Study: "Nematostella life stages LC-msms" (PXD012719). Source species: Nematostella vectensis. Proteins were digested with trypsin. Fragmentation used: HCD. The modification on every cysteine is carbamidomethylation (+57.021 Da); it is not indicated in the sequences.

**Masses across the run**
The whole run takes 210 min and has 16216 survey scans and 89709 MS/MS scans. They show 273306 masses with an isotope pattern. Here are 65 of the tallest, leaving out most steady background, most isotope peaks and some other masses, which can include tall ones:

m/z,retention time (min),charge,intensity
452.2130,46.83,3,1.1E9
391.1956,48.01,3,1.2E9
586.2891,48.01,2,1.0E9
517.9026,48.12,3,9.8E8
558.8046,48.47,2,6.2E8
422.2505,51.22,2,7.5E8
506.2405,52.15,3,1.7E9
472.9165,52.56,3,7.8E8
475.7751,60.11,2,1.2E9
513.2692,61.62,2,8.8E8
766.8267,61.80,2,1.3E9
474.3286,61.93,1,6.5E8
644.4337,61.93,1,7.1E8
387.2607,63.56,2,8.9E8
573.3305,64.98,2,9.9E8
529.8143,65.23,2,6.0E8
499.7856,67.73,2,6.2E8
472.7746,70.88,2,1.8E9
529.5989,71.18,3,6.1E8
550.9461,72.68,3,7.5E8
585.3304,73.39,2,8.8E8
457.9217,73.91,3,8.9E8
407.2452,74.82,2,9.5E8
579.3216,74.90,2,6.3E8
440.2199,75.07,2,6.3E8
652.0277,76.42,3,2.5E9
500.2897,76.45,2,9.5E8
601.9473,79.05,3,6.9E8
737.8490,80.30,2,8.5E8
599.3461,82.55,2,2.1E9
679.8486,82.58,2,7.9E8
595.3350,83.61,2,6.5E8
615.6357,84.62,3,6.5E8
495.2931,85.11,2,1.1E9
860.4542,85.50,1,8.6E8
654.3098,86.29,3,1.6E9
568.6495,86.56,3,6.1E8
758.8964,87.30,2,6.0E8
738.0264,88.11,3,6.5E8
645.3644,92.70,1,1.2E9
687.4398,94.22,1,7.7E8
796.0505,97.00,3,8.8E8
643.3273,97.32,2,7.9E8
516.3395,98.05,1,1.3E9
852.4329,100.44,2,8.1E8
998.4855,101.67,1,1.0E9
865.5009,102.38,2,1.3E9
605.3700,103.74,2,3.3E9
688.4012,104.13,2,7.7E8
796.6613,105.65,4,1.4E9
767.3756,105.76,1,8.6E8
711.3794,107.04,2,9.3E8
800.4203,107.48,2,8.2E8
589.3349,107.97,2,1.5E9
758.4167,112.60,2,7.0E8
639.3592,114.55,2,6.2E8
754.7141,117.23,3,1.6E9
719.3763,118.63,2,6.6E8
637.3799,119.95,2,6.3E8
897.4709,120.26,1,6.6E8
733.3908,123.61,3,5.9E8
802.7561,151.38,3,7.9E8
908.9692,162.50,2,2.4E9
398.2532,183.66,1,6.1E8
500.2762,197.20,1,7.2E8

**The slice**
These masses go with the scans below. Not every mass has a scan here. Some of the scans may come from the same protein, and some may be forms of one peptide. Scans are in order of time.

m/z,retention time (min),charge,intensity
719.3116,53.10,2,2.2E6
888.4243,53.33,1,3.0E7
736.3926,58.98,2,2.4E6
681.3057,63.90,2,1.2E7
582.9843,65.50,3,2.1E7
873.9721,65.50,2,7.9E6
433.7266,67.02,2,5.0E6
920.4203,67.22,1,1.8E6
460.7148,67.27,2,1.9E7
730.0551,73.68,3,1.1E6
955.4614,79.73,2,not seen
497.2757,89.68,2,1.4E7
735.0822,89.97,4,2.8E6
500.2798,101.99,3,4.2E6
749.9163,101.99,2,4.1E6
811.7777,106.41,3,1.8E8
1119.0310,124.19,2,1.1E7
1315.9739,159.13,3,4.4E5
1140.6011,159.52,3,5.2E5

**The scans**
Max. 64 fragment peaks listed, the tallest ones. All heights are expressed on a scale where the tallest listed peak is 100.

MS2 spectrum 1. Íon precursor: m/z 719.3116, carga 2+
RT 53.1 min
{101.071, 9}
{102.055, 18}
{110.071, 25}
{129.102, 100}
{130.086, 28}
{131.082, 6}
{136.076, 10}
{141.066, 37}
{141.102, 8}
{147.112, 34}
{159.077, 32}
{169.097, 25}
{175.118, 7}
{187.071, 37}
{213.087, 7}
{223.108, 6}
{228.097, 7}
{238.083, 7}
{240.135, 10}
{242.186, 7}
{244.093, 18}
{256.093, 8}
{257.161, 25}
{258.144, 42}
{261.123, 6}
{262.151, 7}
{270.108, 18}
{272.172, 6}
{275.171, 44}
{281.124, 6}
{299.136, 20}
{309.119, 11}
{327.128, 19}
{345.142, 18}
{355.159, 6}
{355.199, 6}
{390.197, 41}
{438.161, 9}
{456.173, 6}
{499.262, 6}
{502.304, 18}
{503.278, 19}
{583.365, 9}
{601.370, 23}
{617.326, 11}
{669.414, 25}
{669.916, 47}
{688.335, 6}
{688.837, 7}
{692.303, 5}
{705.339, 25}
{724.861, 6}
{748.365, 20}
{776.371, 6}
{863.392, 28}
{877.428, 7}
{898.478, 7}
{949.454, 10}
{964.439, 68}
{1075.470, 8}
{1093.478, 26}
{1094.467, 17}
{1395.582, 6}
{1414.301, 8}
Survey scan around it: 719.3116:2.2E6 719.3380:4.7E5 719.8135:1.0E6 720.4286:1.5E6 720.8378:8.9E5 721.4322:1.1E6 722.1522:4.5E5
Potential peptides: {"ADGTETDMNLDQK": "very high"}
Ions assigned:
129.102: y1-18
964.439: y8
275.171: y2
258.144: y2-17
390.197: y3
187.071: b2
147.112: y1
159.077: a2
863.392: y7
130.086: y1-17
1093.478: y9
257.161: y2-18
748.365: y6
327.128: b4-18
503.278: y4
345.142: b4
102.055: imm(E)
244.093: b3
617.326: y5
101.071: imm(Q)
1075.470: y9-18
456.173: b5-18

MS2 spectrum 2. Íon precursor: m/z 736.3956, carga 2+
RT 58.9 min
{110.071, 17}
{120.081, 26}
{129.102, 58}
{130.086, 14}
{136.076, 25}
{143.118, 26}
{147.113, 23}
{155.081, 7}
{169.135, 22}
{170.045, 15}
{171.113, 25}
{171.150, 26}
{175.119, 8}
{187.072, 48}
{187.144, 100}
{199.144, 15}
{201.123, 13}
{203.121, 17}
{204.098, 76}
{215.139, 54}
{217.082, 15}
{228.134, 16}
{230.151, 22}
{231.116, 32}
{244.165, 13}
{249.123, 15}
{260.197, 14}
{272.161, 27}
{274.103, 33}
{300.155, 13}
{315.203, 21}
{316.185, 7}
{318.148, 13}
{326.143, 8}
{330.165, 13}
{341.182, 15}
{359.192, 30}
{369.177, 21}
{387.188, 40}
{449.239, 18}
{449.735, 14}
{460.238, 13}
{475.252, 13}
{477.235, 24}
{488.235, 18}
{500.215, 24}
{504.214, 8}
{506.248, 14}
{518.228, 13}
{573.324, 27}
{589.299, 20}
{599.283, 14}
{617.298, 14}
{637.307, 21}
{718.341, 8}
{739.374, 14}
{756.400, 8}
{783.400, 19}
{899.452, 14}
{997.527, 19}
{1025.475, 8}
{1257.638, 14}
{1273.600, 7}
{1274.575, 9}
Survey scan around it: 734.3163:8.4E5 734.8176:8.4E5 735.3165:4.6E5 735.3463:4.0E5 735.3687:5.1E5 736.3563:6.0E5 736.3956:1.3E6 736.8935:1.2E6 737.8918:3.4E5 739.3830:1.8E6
Potential peptides: {"TLTKEPNNVTGLNA": "low"}
Ions assigned:
187.144: a2
204.098: y2
215.139: b2
187.072: y2-17
359.192: int TKE
573.324: b5
272.161: int TGL
997.527: b9
341.182: int TKE-18
1257.638: y12
899.452: y9
449.735: b8^2
300.155: y3-17
475.252: y5
326.143: int PNN
316.185: b3

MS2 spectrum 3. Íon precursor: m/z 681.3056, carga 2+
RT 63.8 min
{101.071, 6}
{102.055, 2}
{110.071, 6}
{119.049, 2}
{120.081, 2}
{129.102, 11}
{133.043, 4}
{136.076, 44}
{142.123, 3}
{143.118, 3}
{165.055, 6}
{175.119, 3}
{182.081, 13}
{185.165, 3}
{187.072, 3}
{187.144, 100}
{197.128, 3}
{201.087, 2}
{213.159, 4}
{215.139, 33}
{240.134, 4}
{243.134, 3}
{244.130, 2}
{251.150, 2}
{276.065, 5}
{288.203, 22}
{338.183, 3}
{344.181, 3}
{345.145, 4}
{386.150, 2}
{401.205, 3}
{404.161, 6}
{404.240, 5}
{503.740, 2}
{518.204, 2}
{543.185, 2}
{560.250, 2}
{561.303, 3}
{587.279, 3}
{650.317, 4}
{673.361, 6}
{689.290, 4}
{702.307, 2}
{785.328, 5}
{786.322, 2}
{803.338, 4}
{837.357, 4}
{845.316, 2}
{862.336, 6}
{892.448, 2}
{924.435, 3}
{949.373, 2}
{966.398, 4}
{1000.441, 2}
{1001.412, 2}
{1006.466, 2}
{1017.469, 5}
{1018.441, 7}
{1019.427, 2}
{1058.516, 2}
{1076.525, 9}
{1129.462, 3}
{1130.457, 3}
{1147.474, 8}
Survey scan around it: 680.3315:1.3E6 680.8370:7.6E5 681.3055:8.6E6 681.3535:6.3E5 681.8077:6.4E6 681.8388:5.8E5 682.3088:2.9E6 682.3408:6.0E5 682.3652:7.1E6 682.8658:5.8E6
Potential peptides: {"TIEGVCDKNYY": "very high"}
Ions assigned:
187.144: a2
136.076: imm(Y)
215.139: b2
182.081: y1
1147.474: y9
1018.441: y8
862.336: y6
404.161: int CDK
1017.469: b9
276.065: int CD
345.145: y2
133.043: imm(C(cam))
1130.457: y9-17
243.134: int IE
401.205: b4
587.279: y4
187.072: int EG
344.181: b3
1129.462: y9-18
197.128: b2-18
702.307: y5
1000.441: b9-17
845.316: y6-17
518.204: int CDKN
244.130: int DK
102.055: imm(E)
1001.412: y8-17

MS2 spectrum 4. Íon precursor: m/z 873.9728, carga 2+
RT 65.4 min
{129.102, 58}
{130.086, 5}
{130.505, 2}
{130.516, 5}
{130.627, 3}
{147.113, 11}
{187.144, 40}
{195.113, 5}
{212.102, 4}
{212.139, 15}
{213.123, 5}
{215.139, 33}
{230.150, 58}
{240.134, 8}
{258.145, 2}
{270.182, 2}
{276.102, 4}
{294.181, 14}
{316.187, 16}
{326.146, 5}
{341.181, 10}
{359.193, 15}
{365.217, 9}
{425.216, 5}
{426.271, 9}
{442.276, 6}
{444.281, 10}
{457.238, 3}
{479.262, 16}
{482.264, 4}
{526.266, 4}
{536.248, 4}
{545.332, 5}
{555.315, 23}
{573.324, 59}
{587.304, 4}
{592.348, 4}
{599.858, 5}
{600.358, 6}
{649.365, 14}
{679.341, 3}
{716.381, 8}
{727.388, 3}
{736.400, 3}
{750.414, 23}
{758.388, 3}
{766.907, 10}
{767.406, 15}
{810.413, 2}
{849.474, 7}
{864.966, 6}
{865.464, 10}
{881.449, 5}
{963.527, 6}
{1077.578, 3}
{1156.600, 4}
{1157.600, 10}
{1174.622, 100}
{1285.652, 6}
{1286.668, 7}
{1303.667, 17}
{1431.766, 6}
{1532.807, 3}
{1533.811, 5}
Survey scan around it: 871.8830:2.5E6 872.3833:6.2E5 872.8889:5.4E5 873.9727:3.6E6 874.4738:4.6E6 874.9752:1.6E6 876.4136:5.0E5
Potential peptides: {"TLTKEPNNVTGLNAFK": "very high"}
Ions assigned:
1174.622: y11
573.324: b5
230.150: int TK
129.102: y1-18
187.144: a2
215.139: b2
555.315: b5-18
750.414: y7
1303.667: y12
479.262: y4
316.187: b3
767.406: y14^2+i
359.193: int TKE
212.139: int TK-18
649.365: y6
294.181: y2
147.113: y1
341.181: int TKE-18
766.907: y14^2
1157.600: y11-17
444.281: b4
865.464: p-17^2
426.271: b4-18
365.217: y3
240.134: int KE-18
716.381: y13^2
849.474: y8
1285.652: y12-18
864.966: p-18^2
1431.766: y13
963.527: y9
1533.811: y14+i
425.216: int PNNV
326.146: int PNN
130.086: y1-17
545.332: a5
592.348: y5
482.264: y9^2
212.102: int PN
1156.600: y11-18
526.266: int PNNVT
1077.578: y10
1532.807: y14
727.388: b14^2
758.388: y14-17^2
258.145: int KE

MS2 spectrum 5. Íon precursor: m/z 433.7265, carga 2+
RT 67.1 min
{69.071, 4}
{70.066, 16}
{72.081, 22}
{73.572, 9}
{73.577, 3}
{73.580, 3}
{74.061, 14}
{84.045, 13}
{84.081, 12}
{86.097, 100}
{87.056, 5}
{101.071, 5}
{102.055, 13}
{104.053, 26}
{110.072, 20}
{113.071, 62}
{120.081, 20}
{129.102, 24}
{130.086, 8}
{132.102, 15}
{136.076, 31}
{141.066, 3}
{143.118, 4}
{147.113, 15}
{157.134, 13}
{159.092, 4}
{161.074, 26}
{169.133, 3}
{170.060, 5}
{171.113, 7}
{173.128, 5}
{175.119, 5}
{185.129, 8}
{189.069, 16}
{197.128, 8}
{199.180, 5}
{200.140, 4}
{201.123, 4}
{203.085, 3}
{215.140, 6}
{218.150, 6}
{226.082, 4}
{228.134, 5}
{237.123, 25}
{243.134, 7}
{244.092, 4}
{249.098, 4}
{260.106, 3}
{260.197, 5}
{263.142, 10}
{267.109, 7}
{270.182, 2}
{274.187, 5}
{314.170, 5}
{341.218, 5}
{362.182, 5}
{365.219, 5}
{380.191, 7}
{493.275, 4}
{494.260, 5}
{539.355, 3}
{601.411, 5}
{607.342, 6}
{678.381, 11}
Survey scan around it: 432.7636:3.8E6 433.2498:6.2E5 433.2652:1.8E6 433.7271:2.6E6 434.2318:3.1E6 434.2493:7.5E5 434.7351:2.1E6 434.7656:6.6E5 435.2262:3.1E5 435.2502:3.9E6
Potential peptides: {"GMAIEFAK": "very high"}
Ions assigned:
86.097: imm(L/I)
161.074: a2
104.053: imm(M)
129.102: y1-18
120.081: imm(F)
189.069: b2
147.113: y1
102.055: imm(E)
84.045: imm(E-18)
84.081: imm(K-17)
678.381: y6
130.086: y1-17
218.150: y2
607.342: y5
314.170: int AIE
365.219: y3
494.260: y4
200.140: y2-18
201.123: y2-17
260.106: b3

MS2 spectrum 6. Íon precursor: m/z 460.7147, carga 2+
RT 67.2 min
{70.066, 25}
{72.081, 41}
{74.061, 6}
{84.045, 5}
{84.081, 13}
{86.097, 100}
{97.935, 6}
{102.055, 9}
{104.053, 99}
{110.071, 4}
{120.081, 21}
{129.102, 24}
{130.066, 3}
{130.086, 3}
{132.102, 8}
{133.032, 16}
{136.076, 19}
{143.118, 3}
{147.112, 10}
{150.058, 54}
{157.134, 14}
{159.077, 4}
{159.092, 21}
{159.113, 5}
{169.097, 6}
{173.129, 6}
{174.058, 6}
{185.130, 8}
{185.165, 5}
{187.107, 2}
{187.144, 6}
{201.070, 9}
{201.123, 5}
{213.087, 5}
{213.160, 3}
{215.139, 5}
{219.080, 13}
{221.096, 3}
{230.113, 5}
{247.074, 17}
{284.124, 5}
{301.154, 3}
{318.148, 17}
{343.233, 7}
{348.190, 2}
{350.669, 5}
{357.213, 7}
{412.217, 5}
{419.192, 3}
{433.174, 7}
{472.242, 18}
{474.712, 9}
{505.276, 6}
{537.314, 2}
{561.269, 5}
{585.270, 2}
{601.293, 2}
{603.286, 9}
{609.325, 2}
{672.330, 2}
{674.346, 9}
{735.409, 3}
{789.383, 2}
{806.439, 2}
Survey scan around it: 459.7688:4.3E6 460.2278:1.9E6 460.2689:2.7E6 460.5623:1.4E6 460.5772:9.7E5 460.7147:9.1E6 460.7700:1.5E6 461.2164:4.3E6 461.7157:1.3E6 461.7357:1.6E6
Potential peptides: {"MDLKDPAM": "very high"}
Ions assigned:
86.097: imm(L/I)
104.053: imm(M)
150.058: y1
70.066: imm(P)
472.242: int DLKD
318.148: y3
247.074: b2
219.080: a2
84.081: imm(K-17)
603.286: b5
357.213: int DLK
433.174: y4
169.097: int PA
412.217: int KDPA
350.669: b6^2
561.269: y5
213.087: int DP
284.124: int DPA
221.096: y2
789.383: y7
585.270: b5-18

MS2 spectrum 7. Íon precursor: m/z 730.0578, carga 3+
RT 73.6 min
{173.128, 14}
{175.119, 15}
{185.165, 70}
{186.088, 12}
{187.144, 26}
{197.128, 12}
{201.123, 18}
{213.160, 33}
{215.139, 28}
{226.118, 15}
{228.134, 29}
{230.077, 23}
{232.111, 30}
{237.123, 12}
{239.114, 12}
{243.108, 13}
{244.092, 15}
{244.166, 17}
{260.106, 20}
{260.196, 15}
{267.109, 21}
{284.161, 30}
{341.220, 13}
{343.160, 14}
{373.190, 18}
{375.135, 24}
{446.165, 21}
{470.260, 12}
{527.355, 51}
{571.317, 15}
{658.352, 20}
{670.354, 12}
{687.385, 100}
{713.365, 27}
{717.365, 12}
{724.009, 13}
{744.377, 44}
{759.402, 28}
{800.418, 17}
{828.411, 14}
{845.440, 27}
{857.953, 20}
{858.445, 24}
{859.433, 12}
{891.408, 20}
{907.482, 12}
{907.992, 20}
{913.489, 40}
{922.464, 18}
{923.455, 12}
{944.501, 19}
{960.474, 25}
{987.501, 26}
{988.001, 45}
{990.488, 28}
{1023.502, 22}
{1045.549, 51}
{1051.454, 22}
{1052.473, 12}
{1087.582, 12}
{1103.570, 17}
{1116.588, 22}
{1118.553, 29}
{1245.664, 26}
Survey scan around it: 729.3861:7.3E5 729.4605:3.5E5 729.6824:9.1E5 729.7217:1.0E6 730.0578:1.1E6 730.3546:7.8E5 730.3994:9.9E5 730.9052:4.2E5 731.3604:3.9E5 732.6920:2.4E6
Potential peptides: {"IVCVDINKQANDQTVEVIK isolated at M+2": "moderate"}
Ions assigned:
185.165: a2
1045.549: y9
988.001: y17^2+i
913.489: y8-18
213.160: b2
987.501: y17^2
375.135: int CVD
1116.588: y10
907.992: y16^2+i
857.953: y15^2
373.190: b3
260.196: y2
343.160: int DIN
907.482: y16^2

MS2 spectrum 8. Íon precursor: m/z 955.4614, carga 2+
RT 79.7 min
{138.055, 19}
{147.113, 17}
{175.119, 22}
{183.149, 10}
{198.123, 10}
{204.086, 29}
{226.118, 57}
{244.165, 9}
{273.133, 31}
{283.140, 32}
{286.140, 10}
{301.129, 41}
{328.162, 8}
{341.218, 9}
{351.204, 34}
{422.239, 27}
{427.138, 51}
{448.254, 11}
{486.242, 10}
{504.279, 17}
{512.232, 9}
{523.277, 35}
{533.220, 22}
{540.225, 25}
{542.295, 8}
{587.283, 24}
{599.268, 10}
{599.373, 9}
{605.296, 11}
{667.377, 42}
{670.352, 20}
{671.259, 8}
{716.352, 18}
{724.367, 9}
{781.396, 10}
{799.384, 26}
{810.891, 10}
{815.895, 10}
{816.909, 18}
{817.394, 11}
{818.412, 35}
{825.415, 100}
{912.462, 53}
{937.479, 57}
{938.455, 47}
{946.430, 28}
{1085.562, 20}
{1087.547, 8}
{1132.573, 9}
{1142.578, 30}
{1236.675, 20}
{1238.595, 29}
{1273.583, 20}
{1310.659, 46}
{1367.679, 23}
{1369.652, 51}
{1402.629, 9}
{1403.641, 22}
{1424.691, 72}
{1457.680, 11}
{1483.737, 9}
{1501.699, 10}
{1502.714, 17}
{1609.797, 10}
Potential peptides: {"FMKVEGEEELPDSLER isolated at M+2": "moderate"}
Ions assigned:
1403.641: y12+i
175.119: y1
1273.583: y11
716.352: y6
504.279: y4
1502.714: y13+i
1501.699: y13
1402.629: y12
1087.547: y9

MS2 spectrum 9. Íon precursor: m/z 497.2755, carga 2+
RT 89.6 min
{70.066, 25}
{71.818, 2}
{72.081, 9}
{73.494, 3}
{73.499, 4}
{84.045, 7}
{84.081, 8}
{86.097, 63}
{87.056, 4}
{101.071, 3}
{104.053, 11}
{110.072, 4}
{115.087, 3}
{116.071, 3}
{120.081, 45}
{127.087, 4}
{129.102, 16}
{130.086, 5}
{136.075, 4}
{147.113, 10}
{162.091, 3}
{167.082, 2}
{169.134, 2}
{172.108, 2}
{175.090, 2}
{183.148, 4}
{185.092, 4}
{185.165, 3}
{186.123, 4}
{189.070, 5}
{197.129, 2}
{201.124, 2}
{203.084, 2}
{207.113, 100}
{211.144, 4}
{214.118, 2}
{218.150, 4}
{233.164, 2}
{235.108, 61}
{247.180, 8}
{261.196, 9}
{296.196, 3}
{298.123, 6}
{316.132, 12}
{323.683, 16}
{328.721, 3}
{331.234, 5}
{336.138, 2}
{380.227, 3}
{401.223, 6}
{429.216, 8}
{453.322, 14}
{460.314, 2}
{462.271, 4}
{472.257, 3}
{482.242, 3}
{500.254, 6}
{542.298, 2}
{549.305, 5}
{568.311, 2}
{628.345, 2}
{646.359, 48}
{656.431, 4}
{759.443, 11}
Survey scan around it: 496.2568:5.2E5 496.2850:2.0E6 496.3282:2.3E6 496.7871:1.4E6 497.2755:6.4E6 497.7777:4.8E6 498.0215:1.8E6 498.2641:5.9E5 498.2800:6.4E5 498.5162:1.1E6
Potential peptides: {"SFLPSMLAK": "very high"}
Ions assigned:
207.113: a2
86.097: imm(L/I)
235.108: b2
646.359: y6
120.081: imm(F)
70.066: imm(P)
129.102: y1-18
323.683: y6^2
316.132: int PSM
759.443: y7
104.053: imm(M)
147.113: y1
429.216: int LPSM
84.081: imm(K-17)
298.123: int PSM-18
500.254: int PSMLA
331.234: y3
130.086: y1-17
549.305: y5
185.092: int PS
211.144: int LP
183.148: int LP-28
218.150: y2
462.271: y4
380.227: y7^2
167.082: int PS-18
628.345: y6-18
201.124: y2-17

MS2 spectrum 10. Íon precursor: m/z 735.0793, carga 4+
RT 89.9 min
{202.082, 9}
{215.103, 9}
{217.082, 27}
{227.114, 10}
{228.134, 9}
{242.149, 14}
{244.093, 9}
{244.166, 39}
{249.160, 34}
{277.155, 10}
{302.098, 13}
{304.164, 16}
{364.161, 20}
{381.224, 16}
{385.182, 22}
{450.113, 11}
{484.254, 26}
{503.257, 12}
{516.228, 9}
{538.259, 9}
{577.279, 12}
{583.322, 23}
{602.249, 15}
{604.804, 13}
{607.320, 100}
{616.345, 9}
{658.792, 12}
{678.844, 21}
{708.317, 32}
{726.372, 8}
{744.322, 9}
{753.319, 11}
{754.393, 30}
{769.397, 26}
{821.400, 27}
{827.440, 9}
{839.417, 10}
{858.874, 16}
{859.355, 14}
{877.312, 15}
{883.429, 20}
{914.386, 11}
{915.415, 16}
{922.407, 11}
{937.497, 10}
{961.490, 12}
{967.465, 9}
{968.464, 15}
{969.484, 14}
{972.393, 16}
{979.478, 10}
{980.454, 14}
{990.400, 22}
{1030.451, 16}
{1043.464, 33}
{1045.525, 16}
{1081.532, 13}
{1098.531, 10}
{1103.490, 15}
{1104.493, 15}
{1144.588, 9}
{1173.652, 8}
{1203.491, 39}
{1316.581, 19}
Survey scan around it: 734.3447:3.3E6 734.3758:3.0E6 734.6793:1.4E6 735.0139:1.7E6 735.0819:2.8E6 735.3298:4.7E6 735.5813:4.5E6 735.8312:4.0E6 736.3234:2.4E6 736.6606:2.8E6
Potential peptides: {"LYYHMLGTNQGEDVLCCEFPEHPK": "very high"}
Ions assigned:
607.320: y5
1203.491: y9
244.166: y2
249.160: a2
1043.464: y8
708.317: b5
754.393: y6
821.400: b6
364.161: int PEH
883.429: y7
1316.581: y10
1030.451: y17^2
381.224: y3
304.164: y5^2
858.874: y14^2
602.249: y9^2
302.098: int GED
577.279: b4
658.792: y10^2
450.113: int CCE
753.319: b13-17^2
914.386: y15-17^2
979.478: b8
277.155: b2
215.103: int DV
538.259: b9-18^2

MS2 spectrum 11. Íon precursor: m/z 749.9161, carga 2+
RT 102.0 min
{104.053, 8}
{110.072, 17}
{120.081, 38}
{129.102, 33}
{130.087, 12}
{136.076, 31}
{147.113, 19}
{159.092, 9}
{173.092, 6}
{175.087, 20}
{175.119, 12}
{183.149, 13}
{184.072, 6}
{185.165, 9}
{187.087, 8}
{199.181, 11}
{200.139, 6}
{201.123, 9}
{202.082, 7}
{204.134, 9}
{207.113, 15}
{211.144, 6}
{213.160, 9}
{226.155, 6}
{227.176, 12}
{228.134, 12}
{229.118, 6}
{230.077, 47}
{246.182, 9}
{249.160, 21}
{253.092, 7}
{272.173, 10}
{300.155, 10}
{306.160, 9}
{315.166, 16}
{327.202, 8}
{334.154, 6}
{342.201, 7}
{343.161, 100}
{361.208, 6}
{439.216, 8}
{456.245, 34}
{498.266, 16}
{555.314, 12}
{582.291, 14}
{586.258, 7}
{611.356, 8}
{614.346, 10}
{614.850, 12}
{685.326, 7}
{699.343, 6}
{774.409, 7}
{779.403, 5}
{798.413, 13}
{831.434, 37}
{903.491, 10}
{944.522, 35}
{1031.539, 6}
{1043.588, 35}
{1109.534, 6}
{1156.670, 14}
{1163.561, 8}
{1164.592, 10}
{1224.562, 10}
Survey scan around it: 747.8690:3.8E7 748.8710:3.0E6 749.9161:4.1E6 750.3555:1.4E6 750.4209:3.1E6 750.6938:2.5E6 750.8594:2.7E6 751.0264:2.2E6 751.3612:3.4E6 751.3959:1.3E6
Potential peptides: {"NDLLVLGYLHDVK": "very high"}
Ions assigned:
343.161: b3
230.077: b2
831.434: y7
944.522: y8
1043.588: y9
456.245: b4
129.102: y1-18
136.076: imm(Y)
147.113: y1
110.072: imm(H)
498.266: y4
315.166: a3
1156.670: y10
130.087: y1-17
555.314: b5
227.176: int LL
199.181: int LL-28
185.165: int LV-28
201.123: int DL-28
213.160: int LV
246.182: y2
439.216: b4-17
611.356: y5
253.092: int HD
342.201: int DLL
202.082: a2
774.409: y6
229.118: int DL
361.208: y3

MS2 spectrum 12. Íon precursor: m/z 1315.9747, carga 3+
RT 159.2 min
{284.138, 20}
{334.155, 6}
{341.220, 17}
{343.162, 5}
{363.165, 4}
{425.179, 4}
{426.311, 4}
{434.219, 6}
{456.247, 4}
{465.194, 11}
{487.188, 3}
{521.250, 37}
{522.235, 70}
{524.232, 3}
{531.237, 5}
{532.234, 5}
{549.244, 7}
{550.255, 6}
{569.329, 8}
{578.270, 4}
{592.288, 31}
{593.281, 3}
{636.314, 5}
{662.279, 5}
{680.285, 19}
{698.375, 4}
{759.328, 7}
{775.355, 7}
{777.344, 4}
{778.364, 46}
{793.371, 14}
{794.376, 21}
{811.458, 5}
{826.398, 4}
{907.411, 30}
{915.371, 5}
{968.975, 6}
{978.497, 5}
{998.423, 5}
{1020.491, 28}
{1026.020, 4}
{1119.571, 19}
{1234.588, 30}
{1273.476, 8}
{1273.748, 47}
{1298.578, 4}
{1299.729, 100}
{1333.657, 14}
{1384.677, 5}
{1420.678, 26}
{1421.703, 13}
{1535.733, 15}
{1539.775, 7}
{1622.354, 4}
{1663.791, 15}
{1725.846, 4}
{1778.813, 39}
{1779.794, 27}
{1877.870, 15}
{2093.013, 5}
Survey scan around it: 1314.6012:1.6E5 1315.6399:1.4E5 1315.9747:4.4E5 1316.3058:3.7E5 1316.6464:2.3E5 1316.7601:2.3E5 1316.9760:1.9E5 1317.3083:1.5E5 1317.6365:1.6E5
Potential peptides: {"LINIDLEKPEMENWQTLVDQDSVDVLEWASCVR isolated at M+1": "very high"}
Ions assigned:
778.364: y6
1778.813: y15
521.250: y4
592.288: y5
907.411: y7
1234.588: y10
1020.491: y8
1420.678: y12
1119.571: y9
341.220: b3
1535.733: y13
1877.870: y16
1663.791: y14
1333.657: y11
569.329: b5
1539.775: b13
434.219: y3
968.975: b16-18^2
811.458: b7
343.162: int NID
1725.846: b14
456.247: int INID
1026.020: b17-17^2
487.188: int PEME

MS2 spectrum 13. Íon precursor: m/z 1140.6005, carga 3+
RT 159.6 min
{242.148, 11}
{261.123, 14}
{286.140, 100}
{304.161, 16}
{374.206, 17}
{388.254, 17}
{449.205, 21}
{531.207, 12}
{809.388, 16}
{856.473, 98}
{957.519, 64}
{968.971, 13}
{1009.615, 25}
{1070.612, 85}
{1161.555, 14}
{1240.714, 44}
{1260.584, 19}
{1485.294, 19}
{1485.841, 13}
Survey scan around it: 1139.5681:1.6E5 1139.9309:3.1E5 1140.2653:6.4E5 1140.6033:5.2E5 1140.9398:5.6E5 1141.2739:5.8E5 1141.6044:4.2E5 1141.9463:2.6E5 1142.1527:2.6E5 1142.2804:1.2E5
Potential peptides: no reliable match

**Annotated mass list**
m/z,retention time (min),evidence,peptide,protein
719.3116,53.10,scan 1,ADGTETDMNLDQK,Prolyl endopeptidase (A7T1N8)
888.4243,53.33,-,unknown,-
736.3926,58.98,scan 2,TLTKEPNNVTGLNA (uncertain),"Large ribosomal subunit protein eL28 (A7RYT2), if the peptide is right"
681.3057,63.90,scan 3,TIEGVCDKNYY,Large ribosomal subunit protein eL28 (A7RYT2)
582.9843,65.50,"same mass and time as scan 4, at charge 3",TLTKEPNNVTGLNAFK,Large ribosomal subunit protein eL28 (A7RYT2)
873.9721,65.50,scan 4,TLTKEPNNVTGLNAFK,Large ribosomal subunit protein eL28 (A7RYT2)
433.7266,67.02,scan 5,GMAIEFAK,Epidermal retinol dehydrogenase 2 (A7SZ09)
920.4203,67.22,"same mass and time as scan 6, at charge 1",MDLKDPAM,Large ribosomal subunit protein eL28 (A7RYT2)
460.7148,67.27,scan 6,MDLKDPAM,Large ribosomal subunit protein eL28 (A7RYT2)
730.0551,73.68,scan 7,IVCVDINKQANDQTVEVIK isolated at M+2 (uncertain),"Epidermal retinol dehydrogenase 2 (A7SZ09), if the peptide is right"
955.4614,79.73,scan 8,FMKVEGEEELPDSLER isolated at M+2 (uncertain),"Prolyl endopeptidase (A7T1N8), if the peptide is right"
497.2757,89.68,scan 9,SFLPSMLAK,Epidermal retinol dehydrogenase 2 (A7SZ09)
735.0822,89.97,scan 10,LYYHMLGTNQGEDVLCCEFPEHPK,Prolyl endopeptidase (A7T1N8)
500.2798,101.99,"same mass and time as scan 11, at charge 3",NDLLVLGYLHDVK,Prolyl endopeptidase (A7T1N8)
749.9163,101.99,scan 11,NDLLVLGYLHDVK,Prolyl endopeptidase (A7T1N8)
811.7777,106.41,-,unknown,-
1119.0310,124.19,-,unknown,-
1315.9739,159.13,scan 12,LINIDLEKPEMENWQTLVDQDSVDVLEWASCVR isolated at M+1,Prolyl endopeptidase (A7T1N8)
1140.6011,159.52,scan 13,unknown,-

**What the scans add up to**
- Scans 1, 10, 11 and 12: 4 peptides of Prolyl endopeptidase (NEMVEDRAFT_v1g248537, A7T1N8). These scans cover residues 168-204 and 284-329 of its 670 residues. Scan 8 may belong here too.
- Scans 3, 4 and 6: 3 peptides of Large ribosomal subunit protein eL28 (NEMVEDRAFT_v1g236761, A7RYT2). These scans cover residues 24-39, 92-102 and 104-111 of its 137 residues. Scan 2 may belong here too.
- Scans 5 and 9: 2 peptides of Epidermal retinol dehydrogenase 2 (NEMVEDRAFT_v1g194889, A7SZ09). These scans cover residues 52-59 and 155-163 of its 305 residues. Scan 7 may belong here too.